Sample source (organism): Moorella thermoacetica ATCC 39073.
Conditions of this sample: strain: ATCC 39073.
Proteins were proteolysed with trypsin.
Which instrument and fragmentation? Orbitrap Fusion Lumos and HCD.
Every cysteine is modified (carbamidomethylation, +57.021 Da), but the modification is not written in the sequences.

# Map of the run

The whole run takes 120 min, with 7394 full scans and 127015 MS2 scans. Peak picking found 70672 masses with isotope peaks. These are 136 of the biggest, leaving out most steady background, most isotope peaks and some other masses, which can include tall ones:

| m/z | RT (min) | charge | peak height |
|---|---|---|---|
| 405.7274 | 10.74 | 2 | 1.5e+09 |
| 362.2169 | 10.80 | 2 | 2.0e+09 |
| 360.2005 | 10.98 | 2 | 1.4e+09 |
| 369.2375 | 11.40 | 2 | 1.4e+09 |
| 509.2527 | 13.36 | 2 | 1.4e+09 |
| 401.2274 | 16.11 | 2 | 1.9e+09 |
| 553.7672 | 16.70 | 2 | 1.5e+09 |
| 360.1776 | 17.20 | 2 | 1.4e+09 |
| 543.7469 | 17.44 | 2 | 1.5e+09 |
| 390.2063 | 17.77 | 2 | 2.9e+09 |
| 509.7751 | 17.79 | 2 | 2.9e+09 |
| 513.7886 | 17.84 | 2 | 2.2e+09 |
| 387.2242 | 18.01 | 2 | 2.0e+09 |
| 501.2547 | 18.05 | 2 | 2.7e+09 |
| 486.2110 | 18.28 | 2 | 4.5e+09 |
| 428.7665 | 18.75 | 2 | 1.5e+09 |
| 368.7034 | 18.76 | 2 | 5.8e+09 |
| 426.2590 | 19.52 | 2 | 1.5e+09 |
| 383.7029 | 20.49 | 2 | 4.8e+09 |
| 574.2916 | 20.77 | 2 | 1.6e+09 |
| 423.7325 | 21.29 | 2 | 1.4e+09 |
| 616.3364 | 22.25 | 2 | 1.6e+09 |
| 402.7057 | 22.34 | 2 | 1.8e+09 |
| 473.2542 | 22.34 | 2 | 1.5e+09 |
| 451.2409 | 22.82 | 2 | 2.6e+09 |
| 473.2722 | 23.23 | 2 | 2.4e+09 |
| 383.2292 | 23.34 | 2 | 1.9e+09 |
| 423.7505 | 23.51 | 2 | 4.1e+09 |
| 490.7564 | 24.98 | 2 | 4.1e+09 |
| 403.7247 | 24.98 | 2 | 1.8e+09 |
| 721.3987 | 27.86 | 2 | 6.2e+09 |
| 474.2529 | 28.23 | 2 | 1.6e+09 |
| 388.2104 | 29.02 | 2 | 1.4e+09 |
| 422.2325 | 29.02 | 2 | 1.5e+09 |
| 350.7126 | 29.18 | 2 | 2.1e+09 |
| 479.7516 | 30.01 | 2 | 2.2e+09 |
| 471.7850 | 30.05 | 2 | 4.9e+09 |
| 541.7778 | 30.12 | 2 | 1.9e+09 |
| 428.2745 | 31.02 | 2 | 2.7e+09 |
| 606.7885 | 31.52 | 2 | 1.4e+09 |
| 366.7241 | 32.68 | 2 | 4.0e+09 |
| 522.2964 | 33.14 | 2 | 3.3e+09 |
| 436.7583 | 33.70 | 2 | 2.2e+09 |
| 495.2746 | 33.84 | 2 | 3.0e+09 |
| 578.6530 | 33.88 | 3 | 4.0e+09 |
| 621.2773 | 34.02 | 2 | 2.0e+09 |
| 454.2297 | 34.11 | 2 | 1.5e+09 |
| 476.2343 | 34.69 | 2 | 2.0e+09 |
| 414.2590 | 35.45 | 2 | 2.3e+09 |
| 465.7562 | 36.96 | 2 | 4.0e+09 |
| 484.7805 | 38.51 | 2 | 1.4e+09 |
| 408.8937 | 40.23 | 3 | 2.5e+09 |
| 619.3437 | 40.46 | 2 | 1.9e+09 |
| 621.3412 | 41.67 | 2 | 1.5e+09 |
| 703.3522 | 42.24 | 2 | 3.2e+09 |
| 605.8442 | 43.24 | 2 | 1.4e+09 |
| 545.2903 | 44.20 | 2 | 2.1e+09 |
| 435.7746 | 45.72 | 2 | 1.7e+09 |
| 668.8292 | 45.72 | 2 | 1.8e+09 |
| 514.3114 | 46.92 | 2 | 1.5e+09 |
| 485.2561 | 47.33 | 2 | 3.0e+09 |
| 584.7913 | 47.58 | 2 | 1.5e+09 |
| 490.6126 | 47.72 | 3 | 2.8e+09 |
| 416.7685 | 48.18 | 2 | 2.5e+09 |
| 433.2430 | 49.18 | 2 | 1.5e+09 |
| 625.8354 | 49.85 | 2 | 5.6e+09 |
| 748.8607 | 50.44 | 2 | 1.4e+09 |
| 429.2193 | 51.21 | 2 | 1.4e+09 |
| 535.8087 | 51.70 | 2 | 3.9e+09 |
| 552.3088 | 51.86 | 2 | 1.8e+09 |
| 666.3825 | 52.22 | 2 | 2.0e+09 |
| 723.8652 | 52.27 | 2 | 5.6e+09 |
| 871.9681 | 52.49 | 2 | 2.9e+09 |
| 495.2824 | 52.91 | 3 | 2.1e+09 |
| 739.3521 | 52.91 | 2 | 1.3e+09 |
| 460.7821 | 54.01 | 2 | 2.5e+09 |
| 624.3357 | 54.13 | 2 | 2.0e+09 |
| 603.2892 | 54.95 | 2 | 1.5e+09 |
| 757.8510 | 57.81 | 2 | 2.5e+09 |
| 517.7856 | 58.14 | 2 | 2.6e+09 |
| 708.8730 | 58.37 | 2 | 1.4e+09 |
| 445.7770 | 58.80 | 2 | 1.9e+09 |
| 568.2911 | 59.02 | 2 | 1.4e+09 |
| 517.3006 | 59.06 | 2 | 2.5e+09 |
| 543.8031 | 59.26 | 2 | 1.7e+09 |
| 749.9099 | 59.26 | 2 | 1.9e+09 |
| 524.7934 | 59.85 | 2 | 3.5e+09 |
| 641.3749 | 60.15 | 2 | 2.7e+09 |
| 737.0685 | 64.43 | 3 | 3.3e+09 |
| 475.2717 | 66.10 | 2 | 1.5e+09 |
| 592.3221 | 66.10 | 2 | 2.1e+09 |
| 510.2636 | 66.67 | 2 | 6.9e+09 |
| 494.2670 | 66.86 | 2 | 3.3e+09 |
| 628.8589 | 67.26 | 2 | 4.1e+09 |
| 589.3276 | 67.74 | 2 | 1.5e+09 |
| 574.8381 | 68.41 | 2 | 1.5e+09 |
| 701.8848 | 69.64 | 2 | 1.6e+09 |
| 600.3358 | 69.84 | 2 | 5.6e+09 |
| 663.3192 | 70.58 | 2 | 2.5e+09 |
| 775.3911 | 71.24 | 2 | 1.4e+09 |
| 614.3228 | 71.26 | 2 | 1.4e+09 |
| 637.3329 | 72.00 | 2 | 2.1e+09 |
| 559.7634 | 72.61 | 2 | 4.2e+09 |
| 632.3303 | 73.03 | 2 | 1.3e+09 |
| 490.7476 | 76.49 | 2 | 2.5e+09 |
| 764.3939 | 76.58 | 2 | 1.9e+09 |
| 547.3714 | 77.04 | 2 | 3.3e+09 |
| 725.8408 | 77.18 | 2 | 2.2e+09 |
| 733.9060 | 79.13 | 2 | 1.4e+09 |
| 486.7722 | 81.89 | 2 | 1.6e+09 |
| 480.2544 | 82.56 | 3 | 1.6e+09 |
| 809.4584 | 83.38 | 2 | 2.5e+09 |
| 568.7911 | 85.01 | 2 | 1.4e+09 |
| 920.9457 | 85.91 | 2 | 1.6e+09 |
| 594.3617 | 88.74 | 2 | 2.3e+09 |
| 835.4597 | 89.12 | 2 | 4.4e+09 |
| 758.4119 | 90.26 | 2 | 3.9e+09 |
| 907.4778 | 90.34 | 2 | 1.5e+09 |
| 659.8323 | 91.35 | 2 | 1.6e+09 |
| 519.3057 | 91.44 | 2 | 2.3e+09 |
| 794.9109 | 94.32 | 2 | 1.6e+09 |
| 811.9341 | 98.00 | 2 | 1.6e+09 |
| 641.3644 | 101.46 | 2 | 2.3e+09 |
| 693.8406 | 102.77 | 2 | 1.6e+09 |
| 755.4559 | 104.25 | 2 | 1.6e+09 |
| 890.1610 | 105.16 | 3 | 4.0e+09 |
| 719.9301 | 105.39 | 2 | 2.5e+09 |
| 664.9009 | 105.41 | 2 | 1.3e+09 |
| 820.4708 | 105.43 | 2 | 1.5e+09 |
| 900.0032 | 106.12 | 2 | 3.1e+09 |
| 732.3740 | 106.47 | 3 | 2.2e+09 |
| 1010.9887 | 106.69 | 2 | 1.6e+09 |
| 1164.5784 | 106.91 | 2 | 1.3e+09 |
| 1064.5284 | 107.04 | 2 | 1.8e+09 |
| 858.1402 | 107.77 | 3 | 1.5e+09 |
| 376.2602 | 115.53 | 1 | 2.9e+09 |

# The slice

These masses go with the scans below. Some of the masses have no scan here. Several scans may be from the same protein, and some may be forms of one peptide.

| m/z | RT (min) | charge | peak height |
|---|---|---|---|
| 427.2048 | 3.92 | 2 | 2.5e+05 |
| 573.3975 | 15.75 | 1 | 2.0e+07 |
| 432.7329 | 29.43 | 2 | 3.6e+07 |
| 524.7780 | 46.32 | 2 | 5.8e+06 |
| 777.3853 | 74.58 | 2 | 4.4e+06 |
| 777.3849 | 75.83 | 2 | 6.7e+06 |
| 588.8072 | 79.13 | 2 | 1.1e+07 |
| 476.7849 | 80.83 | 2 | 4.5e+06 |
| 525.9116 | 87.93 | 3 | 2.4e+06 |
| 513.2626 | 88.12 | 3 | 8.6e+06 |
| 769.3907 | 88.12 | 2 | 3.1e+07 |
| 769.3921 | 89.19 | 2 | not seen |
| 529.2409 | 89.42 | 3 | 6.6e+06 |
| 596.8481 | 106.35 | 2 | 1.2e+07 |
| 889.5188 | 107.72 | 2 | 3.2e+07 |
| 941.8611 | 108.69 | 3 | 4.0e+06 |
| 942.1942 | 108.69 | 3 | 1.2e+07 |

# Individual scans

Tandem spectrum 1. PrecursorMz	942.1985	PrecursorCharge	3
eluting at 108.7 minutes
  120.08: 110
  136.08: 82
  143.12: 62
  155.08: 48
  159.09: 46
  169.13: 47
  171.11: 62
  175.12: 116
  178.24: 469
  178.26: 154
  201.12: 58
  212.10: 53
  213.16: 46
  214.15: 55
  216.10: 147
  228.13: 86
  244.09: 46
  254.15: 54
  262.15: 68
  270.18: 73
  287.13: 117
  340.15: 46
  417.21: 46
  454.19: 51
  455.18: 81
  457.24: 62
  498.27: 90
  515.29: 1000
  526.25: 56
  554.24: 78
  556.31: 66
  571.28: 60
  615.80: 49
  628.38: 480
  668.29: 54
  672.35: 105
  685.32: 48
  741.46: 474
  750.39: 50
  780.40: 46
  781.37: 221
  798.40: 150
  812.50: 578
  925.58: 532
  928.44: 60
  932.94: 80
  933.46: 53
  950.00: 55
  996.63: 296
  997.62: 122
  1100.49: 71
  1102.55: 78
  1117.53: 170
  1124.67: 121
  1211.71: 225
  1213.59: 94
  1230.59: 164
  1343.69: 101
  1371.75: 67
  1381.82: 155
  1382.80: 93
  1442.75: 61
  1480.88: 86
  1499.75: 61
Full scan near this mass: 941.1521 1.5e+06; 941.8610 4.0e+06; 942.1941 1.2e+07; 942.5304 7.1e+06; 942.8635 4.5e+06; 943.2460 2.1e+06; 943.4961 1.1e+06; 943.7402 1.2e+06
Peak identities: 175.12 y1; 262.15 y2; 515.29 y5; 628.38 y6; 741.46 y7; 812.50 y8; 925.58 y9; 996.63 y10; 1124.67 y11; 1211.71 y12; 1381.82 y14; 1480.88 y15; 571.28 b5; 685.32 b6; 798.40 b7; 1117.53 b10; 1230.59 b11; 1343.69 b12; 1442.75 b13; 498.27 y5-NH3; 340.15 b3-NH3; 454.19 b4-H2O; 455.18 b4-NH3; 554.24 b5-NH3; 668.29 b6-NH3; 780.40 b7-H2O; 781.37 b7-NH3; 928.44 b8-NH3; 1100.49 b10-NH3; 1213.59 b11-NH3; 214.15 a2; 143.12 int. GI-CO; 155.08 int. PG; 171.11 int. GI; 201.12 int. IS; 213.16 int. IV; 216.10 int. SQ; 228.13 int. NL; 254.15 int. PGV; 270.18 int. IVG; 287.13 int. SQA; 120.08 immonium F
Best match: QLDDVNLFDGIIVGISQALAIIPGVSR as its M+1 isotope
Est. probability: 0.99
Also possible: none in contention
Protein: Undecaprenyl-diphosphatase (uppP, Q2RKY8)

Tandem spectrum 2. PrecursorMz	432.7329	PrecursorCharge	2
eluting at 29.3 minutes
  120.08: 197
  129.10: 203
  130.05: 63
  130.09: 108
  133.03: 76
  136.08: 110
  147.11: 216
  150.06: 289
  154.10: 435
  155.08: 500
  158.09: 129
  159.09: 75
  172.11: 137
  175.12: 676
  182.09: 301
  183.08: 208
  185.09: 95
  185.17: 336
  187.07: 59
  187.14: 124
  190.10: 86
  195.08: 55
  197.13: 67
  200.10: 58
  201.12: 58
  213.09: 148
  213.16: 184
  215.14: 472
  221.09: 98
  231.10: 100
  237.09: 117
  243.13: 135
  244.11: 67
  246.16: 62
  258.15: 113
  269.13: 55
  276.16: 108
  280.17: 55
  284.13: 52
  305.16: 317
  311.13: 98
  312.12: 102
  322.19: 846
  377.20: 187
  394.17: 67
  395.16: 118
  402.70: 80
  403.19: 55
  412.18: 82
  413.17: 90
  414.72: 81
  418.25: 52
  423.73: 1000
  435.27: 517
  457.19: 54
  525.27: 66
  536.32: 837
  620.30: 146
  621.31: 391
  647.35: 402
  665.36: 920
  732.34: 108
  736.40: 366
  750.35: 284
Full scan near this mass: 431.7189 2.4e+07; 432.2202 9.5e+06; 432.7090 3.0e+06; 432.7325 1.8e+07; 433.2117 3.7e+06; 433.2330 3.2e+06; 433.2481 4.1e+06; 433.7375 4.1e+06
Peak identities: 175.12 y1; 322.19 y2; 435.27 y3; 536.32 y4; 665.36 y5; 736.40 y6; 200.10 b2; 158.09 y1-NH3; 305.16 y2-NH3; 418.25 y3-NH3; 647.35 y5-H2O; 182.09 b2-H2O; 183.08 b2-NH3; 311.13 b3-H2O; 312.12 b3-NH3; 412.18 b4-H2O; 413.17 b4-NH3; 525.27 b5-H2O; 172.11 a2; 423.73 p-H2O++; 187.14 int. TI-CO; 197.13 int. TI-H2O; 213.09 int. ET-H2O; 215.14 int. TI; 231.10 int. ET; 120.08 immonium F
Best match: QAETIFR
Est. probability: 0.99
Also possible: none in contention
Protein: Undecaprenyl-diphosphatase (uppP, Q2RKY8)

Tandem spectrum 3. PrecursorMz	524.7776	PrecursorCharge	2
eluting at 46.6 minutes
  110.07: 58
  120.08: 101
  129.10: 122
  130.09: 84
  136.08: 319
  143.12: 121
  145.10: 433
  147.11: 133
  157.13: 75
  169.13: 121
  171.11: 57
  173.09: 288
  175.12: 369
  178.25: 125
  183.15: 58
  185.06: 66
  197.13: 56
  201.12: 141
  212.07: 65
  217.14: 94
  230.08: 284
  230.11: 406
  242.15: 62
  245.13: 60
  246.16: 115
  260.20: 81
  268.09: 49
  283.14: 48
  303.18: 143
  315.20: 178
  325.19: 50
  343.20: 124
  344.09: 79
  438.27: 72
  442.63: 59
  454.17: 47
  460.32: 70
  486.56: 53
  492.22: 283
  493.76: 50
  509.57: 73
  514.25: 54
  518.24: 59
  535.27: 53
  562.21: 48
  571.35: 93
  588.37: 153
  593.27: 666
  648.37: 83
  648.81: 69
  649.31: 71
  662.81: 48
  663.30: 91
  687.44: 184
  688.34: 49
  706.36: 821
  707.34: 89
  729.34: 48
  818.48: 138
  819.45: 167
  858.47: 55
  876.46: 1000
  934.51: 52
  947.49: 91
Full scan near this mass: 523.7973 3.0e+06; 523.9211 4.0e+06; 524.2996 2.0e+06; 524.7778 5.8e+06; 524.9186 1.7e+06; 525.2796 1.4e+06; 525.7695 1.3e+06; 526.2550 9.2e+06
Peak identities: 175.12 y1; 492.22 y4; 593.27 y5; 706.36 y6; 876.46 y8; 947.49 y9; 173.09 b2; 230.11 b3; 343.20 b4; 688.34 y6-H2O; 325.19 b4-H2O; 438.27 b5-H2O; 145.10 a2; 315.20 a4; 143.12 int. GL-CO; 171.11 int. GL; 242.15 int. AGL
Best match: TAGLLTGMER
Est. probability: 0.99
Also possible: none in contention
Protein: Undecaprenyl-diphosphatase (uppP, Q2RKY8)

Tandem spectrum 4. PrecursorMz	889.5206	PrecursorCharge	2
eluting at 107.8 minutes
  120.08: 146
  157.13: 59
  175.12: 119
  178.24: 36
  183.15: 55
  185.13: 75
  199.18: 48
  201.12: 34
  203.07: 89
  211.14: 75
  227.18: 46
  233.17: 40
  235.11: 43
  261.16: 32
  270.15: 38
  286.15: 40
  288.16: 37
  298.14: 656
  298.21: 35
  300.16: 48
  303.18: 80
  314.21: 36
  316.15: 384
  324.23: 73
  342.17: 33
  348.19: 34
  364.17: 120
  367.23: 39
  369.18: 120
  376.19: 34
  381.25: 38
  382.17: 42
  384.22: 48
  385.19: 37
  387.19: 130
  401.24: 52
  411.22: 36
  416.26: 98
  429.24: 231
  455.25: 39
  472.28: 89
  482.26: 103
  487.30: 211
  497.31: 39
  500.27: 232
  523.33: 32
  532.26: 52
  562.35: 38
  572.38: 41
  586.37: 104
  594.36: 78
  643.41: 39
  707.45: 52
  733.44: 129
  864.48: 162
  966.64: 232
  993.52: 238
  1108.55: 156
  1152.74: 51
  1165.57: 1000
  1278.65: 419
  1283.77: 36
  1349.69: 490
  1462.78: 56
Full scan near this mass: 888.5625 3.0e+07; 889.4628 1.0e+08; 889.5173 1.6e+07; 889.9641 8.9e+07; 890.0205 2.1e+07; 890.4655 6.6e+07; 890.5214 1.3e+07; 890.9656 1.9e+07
Peak identities: 572.38 y6; 643.41 y7; 966.64 y10; 1152.74 y12; 1283.77 y13; 235.11 b2; 382.17 b3; 364.17 b3-H2O; 120.08 immonium F
Best match: FSFLMSVPIIAGAALLK
Est. probability: 0.90
Also possible: none in contention
Protein: Undecaprenyl-diphosphatase (uppP, Q2RKY8)
Probably mixed in: DSLIAIGDEMFVALQR/2 at m/z 889.46, with 175.12 y1; 203.07 b2; 303.18 y2; 316.15 b3; 416.26 y3; 429.24 b4; 487.30 y4; 500.27 b5; 586.37 y5; 733.44 y6; 864.48 y7; 993.52 y8; 1108.55 y9; 1165.57 y10; 1278.65 y11; 1349.69 y12; 1462.78 y13

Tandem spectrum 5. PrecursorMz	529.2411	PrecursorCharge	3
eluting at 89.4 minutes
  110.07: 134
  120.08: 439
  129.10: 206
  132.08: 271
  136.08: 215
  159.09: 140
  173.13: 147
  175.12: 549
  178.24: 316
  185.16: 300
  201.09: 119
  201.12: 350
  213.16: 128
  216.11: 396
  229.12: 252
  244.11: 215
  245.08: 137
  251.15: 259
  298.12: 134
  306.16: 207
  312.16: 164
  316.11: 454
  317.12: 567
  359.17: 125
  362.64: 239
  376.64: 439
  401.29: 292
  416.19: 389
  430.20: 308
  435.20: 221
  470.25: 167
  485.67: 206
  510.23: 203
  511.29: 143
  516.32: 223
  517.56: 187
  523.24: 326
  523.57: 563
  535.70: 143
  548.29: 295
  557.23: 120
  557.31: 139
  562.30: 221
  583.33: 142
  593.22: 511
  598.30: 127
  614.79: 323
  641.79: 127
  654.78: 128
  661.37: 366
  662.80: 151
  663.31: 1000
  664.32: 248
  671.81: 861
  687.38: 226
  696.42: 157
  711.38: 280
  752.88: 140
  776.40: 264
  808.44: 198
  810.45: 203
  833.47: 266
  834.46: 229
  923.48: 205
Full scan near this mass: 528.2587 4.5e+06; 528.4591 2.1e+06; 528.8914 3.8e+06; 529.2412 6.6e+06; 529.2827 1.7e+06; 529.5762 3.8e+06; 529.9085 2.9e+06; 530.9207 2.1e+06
Peak identities: none
Best match: not identified
A peptide near this m/z would explain some peaks: LHPDVVFLDIEMR/3 at m/z 528.61, with 175.12 y1; 251.15 b2; 306.16 y2; 435.20 y3; 548.29 y4; 562.30 b5; 661.37 b6; 663.31 y5; 776.40 y6; 808.44 b7

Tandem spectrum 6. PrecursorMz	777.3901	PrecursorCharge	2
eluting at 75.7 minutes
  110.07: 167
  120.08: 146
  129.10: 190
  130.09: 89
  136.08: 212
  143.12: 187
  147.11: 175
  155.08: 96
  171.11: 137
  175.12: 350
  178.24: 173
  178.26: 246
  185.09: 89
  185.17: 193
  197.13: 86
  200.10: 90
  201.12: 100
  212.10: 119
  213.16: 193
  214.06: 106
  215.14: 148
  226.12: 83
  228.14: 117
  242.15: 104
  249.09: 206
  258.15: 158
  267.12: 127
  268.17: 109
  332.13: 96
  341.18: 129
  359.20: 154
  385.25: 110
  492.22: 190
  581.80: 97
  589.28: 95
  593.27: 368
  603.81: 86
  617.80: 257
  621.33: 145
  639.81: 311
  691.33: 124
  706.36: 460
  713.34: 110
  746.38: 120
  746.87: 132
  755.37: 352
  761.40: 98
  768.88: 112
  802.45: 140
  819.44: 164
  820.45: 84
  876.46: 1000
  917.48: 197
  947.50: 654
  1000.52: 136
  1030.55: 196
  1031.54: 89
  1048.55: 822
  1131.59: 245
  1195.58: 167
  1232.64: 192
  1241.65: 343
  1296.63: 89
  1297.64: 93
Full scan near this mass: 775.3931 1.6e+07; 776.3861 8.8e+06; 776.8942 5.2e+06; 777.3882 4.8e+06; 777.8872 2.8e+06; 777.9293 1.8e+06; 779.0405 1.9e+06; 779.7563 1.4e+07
Relative to scan 3, this peptide measures about 505.22 Da heavier. Shared peaks include scan 3's y1, y4, y5, y6, y8 and y9.
Peak identities: 175.12 y1; 492.22 y4; 593.27 y5; 706.36 y6; 819.44 y7; 876.46 y8; 947.50 y9; 1048.55 y10; 1195.58 y11; 1296.63 y12; 258.15 b3; 359.20 b4; 1131.59 y11-CH4SO; 639.81 y12-H2O++; 341.18 b4-H2O; 768.88 p-NH3++; 143.12 int. GI-CO; 171.11 int. GI; 242.15 int. AGL; 249.09 int. TM[Oxidation]; 385.25 int. GLLT
Best match: SGITM[Oxidation]TAGLLTGMER
Est. probability: 0.99
Also possible: none in contention
Protein: Undecaprenyl-diphosphatase (uppP, Q2RKY8)

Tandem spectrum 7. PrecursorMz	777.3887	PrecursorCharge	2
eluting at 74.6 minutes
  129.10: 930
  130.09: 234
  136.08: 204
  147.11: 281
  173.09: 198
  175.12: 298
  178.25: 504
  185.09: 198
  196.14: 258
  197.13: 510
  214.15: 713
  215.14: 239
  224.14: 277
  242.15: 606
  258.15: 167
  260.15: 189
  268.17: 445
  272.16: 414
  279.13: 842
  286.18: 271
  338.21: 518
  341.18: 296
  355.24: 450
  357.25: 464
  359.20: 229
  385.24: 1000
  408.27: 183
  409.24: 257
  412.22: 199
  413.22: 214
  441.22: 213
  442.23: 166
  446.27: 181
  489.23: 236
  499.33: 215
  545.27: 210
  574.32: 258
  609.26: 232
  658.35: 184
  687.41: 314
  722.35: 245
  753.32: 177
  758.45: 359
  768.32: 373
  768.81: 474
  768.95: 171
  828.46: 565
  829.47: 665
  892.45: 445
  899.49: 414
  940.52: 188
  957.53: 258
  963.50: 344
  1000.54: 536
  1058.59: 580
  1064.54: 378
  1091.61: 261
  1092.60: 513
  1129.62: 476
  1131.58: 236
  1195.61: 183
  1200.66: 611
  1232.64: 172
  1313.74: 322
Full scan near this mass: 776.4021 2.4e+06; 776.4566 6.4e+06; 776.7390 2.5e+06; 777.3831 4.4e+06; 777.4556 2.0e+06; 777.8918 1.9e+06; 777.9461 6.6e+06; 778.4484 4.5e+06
The same precursor as scan 6. A modification may sit on another residue here, which would move the fragments between the two sites. Recurring here: scan 6's b3, b4 and y1.
Peak identities: 175.12 y1; 609.26 y5; 722.35 y6; 892.45 y8; 963.50 y9; 1064.54 y10; 258.15 b3; 359.20 b4; 545.27 y5-CH4SO; 658.35 y6-CH4SO; 828.46 y8-CH4SO; 899.49 y9-CH4SO; 1000.54 y10-CH4SO; 1131.58 y11-CH4SO; 1232.64 y12-CH4SO; 341.18 b4-H2O
Best match: SGITMTAGLLTGM[Oxidation]ER
Est. probability: 0.90
Also possible: none in contention
Protein: Undecaprenyl-diphosphatase (uppP, Q2RKY8)
Probably mixed in: QLLAATQAALQEGIK/2 at m/z 777.95, with 147.11 y1; 242.15 b2; 355.24 b3; 446.27 y4; 574.32 y5; 687.41 y6; 1058.59 y10; 1129.62 y11; 1200.66 y12

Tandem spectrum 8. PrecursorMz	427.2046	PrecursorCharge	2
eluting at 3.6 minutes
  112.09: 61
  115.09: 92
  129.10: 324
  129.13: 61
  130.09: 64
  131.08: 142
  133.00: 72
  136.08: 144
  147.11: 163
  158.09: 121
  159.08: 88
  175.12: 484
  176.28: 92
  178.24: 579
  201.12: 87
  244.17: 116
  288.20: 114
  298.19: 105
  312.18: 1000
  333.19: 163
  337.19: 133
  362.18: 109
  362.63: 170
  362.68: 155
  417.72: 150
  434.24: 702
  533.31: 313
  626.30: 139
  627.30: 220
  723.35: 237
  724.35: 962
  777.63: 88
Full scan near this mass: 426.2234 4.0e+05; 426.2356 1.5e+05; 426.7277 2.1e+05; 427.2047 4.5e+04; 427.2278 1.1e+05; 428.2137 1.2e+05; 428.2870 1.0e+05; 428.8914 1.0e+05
Peak identities: none
Best match: unidentified

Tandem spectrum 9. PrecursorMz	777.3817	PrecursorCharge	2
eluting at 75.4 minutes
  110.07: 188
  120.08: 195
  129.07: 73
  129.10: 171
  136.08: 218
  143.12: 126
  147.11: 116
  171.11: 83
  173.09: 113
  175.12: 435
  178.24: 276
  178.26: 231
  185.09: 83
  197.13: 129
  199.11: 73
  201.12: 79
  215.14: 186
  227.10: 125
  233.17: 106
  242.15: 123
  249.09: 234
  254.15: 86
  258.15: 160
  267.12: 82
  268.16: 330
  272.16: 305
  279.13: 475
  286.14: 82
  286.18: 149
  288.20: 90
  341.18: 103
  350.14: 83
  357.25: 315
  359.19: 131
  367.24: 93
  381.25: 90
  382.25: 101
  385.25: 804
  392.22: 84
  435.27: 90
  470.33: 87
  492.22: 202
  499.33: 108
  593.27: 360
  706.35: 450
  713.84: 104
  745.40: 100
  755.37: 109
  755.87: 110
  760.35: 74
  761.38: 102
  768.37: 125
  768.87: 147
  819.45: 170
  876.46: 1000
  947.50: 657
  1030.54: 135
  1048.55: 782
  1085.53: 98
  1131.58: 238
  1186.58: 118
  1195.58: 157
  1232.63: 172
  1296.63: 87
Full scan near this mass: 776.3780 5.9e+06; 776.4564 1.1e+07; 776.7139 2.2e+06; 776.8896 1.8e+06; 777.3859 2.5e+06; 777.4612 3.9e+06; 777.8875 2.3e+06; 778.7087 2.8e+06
The same precursor as scan 7. A modification may sit on another residue here, which would move the fragments between the two sites. The peaks in common include scan 7's b3, b4 and y1.
Peak identities: 175.12 y1; 492.22 y4; 593.27 y5; 706.35 y6; 819.45 y7; 876.46 y8; 947.50 y9; 1048.55 y10; 1195.58 y11; 1296.63 y12; 258.15 b3; 359.19 b4; 1030.54 y10-H2O; 1131.58 y11-CH4SO; 341.18 b4-H2O; 768.87 p-NH3++; 129.07 int. AG; 143.12 int. GI-CO; 171.11 int. GI; 173.09 int. TA; 197.13 int. IT-H2O; 215.14 int. IT; 242.15 int. AGL; 249.09 int. TM[Oxidation]; 254.15 int. GIT-H2O; 272.16 int. GIT; 350.14 int. TM[Oxidation]T; 385.25 int. GLLT
Best match: SGITM[Oxidation]TAGLLTGMER
Est. probability: 0.90
Also possible: none in contention
Protein: Undecaprenyl-diphosphatase (uppP, Q2RKY8)

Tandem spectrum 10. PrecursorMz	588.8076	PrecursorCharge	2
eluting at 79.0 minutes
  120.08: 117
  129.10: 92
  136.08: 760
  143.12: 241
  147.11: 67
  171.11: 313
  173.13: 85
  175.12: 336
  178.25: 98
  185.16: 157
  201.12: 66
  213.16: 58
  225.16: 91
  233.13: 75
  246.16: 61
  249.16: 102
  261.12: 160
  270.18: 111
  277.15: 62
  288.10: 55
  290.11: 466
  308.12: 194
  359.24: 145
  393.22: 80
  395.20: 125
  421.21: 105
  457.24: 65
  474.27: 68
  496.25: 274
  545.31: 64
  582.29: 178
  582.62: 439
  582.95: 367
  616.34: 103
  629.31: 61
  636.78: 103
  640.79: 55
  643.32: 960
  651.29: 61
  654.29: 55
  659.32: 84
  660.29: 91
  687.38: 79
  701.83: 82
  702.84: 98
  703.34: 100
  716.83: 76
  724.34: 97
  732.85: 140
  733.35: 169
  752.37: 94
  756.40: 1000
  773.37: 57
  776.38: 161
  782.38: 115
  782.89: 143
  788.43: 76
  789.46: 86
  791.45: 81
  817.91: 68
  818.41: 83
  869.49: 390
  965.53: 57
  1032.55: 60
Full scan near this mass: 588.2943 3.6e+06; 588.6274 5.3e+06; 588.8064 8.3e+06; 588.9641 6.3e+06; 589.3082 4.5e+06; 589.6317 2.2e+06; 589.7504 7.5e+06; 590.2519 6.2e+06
Peak identities: 175.12 y1; 395.20 y3; 496.25 y4; 643.32 y5; 756.40 y6; 869.49 y7; 1032.55 y8; 308.12 b3; 421.21 b4; 290.11 b3-H2O; 393.22 a4; 249.16 int. YL-CO; 277.15 int. YL; 120.08 immonium F; 136.08 immonium Y
Best match: GSYLLFTGYR
Est. probability: 0.99
Also possible: none in contention
Protein: Undecaprenyl-diphosphatase (uppP, Q2RKY8)

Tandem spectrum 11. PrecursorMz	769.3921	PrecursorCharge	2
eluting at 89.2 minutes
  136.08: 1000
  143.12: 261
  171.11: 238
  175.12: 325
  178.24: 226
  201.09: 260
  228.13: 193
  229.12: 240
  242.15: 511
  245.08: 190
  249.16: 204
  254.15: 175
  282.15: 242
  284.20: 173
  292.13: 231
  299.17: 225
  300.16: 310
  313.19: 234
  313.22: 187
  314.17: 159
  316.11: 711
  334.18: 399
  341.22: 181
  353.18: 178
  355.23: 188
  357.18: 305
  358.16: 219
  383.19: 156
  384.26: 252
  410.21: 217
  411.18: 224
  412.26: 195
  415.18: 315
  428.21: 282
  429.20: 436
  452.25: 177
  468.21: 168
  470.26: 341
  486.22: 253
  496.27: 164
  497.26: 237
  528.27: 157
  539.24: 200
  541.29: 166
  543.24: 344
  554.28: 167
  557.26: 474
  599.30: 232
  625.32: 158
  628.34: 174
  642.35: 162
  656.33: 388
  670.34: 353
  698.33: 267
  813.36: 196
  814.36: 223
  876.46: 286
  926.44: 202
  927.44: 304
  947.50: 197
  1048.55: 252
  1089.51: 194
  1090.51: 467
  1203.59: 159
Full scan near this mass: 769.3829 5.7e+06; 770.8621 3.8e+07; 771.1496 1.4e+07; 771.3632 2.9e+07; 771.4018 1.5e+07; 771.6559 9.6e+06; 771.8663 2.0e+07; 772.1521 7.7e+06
Against scan 9, this peptide measures about 15.98 Da lighter. Shared peaks include scan 9's y1, y8, y9 and y10.
Peak identities: 175.12 y1; 876.46 y8; 947.50 y9; 1048.55 y10
Best match: SGITMTAGLLTGMER
Est. probability: 0.90
Also possible: none in contention
Protein: Undecaprenyl-diphosphatase (uppP, Q2RKY8)
Probably mixed in: LGYLYIDTGAMYR/2 at m/z 768.38, with 171.11 b2; 334.18 b3; 698.33 y6; 813.36 y7; 926.44 y8; 1089.51 y9

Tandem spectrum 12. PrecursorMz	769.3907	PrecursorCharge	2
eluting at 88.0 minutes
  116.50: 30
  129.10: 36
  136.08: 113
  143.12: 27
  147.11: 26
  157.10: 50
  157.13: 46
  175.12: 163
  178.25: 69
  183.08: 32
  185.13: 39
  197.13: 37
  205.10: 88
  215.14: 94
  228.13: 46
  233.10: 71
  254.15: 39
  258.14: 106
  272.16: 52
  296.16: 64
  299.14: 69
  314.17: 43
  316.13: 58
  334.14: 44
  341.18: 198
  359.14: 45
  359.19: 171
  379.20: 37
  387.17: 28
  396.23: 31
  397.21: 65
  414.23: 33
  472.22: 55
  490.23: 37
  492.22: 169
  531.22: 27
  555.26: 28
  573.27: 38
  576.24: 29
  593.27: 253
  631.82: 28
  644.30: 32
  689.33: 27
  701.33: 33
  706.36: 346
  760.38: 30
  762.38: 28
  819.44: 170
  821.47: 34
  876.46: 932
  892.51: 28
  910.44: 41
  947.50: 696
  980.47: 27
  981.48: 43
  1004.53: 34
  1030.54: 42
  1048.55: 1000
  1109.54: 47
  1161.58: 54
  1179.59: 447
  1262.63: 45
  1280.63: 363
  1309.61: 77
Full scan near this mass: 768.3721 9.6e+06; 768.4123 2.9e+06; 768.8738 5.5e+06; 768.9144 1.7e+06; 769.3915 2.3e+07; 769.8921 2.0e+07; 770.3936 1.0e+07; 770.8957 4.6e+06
The same precursor as scan 11. The peaks in common include that scan's y1, y8, y9 and y10.
Peak identities: 175.12 y1; 492.22 y4; 593.27 y5; 706.36 y6; 819.44 y7; 876.46 y8; 947.50 y9; 1048.55 y10; 1179.59 y11; 1280.63 y12; 258.14 b3; 359.19 b4; 490.23 b5; 689.33 y6-NH3; 1030.54 y10-H2O; 1161.58 y11-H2O; 1262.63 y12-H2O; 631.82 y12-H2O++; 341.18 b4-H2O; 472.22 b5-H2O; 573.27 b6-H2O; 644.30 b7-H2O; 701.33 b8-H2O; 760.38 p-H2O++; 197.13 int. IT-H2O; 205.10 int. TM-CO; 215.14 int. IT; 233.10 int. TM; 254.15 int. GIT-H2O; 272.16 int. GIT; 316.13 int. TMT-H2O; 334.14 int. TMT
Best match: SGITMTAGLLTGMER
Est. probability: 0.99
Also possible: none in contention
Protein: Undecaprenyl-diphosphatase (uppP, Q2RKY8)

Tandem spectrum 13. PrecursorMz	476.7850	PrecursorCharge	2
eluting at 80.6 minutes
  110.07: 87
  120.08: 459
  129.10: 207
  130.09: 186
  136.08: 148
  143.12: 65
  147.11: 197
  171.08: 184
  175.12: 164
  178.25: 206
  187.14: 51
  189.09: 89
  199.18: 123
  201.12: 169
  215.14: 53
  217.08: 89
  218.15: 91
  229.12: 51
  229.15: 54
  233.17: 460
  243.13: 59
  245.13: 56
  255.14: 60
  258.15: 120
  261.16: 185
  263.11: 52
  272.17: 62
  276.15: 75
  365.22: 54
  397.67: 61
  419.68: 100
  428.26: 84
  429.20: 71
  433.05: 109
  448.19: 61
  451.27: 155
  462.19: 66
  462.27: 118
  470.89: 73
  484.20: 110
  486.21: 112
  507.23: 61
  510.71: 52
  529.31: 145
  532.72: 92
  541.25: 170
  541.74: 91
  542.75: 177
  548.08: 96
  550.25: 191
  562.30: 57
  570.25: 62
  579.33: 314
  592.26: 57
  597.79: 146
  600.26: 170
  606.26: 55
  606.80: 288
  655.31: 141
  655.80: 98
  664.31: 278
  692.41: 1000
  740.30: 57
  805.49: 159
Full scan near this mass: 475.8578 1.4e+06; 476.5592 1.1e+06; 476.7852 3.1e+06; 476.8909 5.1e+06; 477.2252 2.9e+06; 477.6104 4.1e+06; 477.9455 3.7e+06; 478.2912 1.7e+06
Peak identities: 175.12 y1; 451.27 y3; 579.33 y4; 692.41 y5; 805.49 y6; 261.16 b2; 562.30 y4-NH3; 233.17 a2; 120.08 immonium F; 136.08 immonium Y
Best match: FLLQYLR
Est. probability: 0.99
Also possible: none in contention
Protein: Undecaprenyl-diphosphatase (uppP, Q2RKY8)

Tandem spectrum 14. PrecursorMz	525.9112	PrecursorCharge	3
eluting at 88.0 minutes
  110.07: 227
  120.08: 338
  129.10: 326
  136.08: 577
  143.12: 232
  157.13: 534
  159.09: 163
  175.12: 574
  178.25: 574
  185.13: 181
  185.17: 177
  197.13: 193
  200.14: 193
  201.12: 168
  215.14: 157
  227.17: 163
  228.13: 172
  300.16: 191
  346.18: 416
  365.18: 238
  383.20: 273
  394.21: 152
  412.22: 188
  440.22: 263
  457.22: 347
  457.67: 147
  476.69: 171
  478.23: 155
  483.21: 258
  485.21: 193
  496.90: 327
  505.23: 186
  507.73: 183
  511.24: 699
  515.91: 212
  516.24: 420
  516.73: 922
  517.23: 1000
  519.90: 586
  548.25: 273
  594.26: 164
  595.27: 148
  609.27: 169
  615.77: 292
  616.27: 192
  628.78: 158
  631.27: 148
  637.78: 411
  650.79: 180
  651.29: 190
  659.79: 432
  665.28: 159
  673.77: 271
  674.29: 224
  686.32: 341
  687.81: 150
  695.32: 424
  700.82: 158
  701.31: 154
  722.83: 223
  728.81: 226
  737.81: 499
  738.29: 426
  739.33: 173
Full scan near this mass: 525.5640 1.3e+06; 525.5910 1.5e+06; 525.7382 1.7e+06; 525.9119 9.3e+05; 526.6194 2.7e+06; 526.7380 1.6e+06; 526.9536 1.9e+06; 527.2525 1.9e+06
Peak identities: 175.12 y1; 609.27 y11++; 659.79 y12++; 496.90 y14+++; 650.79 y12-H2O++; 651.29 y12-NH3++; 519.90 p-H2O+++
Best match: SGITMTAGLLTGMER with a calcium ion in place of two protons (+37.947 Da); the site is not settled
Est. probability: 0.35
Also possible: none in contention
Protein: Undecaprenyl-diphosphatase (uppP, Q2RKY8), if the peptide is right

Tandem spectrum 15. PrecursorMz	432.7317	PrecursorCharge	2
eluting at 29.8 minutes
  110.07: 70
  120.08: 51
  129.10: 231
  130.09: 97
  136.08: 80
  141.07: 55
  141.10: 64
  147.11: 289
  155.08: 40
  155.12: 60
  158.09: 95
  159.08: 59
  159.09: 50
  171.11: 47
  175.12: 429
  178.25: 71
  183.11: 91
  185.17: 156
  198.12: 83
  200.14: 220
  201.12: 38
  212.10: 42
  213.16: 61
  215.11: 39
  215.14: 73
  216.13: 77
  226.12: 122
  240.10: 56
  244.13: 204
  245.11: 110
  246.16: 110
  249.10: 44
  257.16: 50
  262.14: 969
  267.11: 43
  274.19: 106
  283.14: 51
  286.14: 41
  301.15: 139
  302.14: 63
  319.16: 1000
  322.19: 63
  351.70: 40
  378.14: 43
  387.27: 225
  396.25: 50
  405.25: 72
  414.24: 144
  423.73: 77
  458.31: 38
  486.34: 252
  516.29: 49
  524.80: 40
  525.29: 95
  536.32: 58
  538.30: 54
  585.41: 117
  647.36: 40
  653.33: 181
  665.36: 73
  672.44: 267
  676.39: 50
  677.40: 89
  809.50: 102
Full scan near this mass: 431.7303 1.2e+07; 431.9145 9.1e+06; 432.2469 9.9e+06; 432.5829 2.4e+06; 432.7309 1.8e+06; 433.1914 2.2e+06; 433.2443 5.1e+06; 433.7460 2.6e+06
Same precursor as scan 2. The peaks in common include scan 2's y1, y2, y4 and y5.
Peak identities: 175.12 y1; 322.19 y2; 536.32 y4; 665.36 y5; 158.09 y1-NH3; 647.36 y5-H2O; 301.15 a3; 423.73 p-H2O++; 120.08 immonium F
Best match: QAETIFR
Est. probability: 0.90
Also possible: none in contention
Protein: Undecaprenyl-diphosphatase (uppP, Q2RKY8)

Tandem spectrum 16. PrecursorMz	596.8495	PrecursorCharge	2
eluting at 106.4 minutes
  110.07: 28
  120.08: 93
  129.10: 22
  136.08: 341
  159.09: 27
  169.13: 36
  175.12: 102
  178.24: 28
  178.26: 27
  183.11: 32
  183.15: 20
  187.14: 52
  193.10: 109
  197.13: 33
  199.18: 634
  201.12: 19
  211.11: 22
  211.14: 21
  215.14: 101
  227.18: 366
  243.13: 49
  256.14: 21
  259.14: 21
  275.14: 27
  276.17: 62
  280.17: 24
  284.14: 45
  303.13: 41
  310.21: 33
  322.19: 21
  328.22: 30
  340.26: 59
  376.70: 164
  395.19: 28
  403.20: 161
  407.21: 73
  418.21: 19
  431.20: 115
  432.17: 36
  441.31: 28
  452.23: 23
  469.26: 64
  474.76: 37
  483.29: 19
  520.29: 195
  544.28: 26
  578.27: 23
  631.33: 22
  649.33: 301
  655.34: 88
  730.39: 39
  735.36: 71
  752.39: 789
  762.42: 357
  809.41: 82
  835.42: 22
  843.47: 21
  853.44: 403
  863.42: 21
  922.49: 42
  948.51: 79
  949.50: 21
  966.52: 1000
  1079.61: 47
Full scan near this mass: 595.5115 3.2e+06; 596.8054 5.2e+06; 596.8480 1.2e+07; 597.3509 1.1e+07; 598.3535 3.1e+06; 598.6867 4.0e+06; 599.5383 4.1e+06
Peak identities: 175.12 y1; 322.19 y2; 469.26 y3; 655.34 y4; 752.39 y5; 376.70 y5++; 853.44 y6; 966.52 y7; 1079.61 y8; 227.18 b2; 340.26 b3; 441.31 b4; 452.23 y3-NH3; 735.36 y5-NH3; 835.42 y6-H2O; 418.21 y6-H2O++; 948.51 y7-H2O; 949.50 y7-NH3; 474.76 y7-H2O++; 199.18 a2; 187.14 int. LT-CO; 197.13 int. LT-H2O; 215.14 int. LT; 256.14 int. PW-CO; 284.14 int. PW; 310.21 int. ILT-H2O; 328.22 int. ILT; 120.08 immonium F; 159.09 immonium W
Best match: LILTPWFFR
Est. probability: 0.99
Also possible: none in contention
Protein: Undecaprenyl-diphosphatase (uppP, Q2RKY8)

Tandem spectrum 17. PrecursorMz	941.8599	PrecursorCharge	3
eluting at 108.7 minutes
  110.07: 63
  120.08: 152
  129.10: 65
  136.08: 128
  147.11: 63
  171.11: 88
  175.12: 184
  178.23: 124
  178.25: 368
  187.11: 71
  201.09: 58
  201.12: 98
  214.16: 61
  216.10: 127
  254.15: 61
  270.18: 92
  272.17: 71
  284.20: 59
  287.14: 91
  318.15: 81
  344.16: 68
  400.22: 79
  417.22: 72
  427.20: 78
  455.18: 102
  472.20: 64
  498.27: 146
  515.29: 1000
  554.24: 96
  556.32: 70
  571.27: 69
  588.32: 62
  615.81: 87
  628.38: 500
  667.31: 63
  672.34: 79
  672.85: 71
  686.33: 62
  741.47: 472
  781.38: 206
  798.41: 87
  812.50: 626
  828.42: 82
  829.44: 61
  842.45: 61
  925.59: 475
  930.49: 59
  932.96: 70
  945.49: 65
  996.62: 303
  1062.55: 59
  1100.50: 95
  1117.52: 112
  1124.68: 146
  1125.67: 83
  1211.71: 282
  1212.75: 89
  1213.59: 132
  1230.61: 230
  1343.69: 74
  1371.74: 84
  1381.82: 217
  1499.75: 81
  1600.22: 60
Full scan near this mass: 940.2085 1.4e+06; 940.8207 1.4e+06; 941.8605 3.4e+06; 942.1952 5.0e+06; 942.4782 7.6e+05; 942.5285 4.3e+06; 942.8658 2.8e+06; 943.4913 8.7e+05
Peak identities: 175.12 y1; 515.29 y5; 628.38 y6; 741.47 y7; 812.50 y8; 925.59 y9; 996.62 y10; 1124.68 y11; 1211.71 y12; 1381.82 y14; 472.20 b4; 571.27 b5; 798.41 b7; 945.49 b8; 1117.52 b10; 1230.61 b11; 1343.69 b12; 1499.75 b14; 498.27 y5-NH3; 455.18 b4-NH3; 554.24 b5-NH3; 667.31 b6-H2O; 781.38 b7-NH3; 1100.50 b10-NH3; 1213.59 b11-NH3; 214.16 a2; 171.11 int. GI; 187.11 int. VS; 201.12 int. IS; 216.10 int. SQ; 254.15 int. PGV; 270.18 int. IVG; 284.20 int. GII; 287.14 int. SQA; 400.22 int. ISQA; 120.08 immonium F
Best match: QLDDVNLFDGIIVGISQALAIIPGVSR
Est. probability: 0.99
Also possible: none in contention
Protein: Undecaprenyl-diphosphatase (uppP, Q2RKY8)

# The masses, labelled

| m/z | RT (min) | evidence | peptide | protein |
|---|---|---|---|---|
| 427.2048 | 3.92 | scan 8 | not assigned | - |
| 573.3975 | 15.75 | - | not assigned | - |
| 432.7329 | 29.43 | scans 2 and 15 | QAETIFR | uppP |
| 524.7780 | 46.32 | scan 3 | TAGLLTGMER | uppP |
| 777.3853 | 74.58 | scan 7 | SGITMTAGLLTGM[Oxidation]ER | uppP |
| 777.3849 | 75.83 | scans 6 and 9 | SGITM[Oxidation]TAGLLTGMER | uppP |
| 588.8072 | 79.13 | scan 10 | GSYLLFTGYR | uppP |
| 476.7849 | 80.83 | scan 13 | FLLQYLR | uppP |
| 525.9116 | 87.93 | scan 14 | SGITMTAGLLTGMER with a calcium ion in place of two protons (+37.947 Da); the site is not settled (only a guess) | uppP, if the peptide is right |
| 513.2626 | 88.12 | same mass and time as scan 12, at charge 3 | SGITMTAGLLTGMER | uppP |
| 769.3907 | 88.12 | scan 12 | SGITMTAGLLTGMER | uppP |
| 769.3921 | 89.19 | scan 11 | SGITMTAGLLTGMER | uppP |
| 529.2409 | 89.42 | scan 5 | not assigned | - |
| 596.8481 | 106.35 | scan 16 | LILTPWFFR | uppP |
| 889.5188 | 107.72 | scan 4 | FSFLMSVPIIAGAALLK | uppP |
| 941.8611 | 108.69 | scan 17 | QLDDVNLFDGIIVGISQALAIIPGVSR | uppP |
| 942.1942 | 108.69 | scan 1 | QLDDVNLFDGIIVGISQALAIIPGVSR as its M+1 isotope | uppP |

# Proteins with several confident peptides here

- Scans 1, 2, 3, 4, 6, 7, 9, 10, 11, 12, 13, 15, 16 and 17: 8 peptides of Undecaprenyl-diphosphatase (uppP, Q2RKY8). These scans cover residues 27-35, 102-108, 136-177, 183-199, 229-235 and 237-246 of its 261 residues. Scan 14 may belong here too.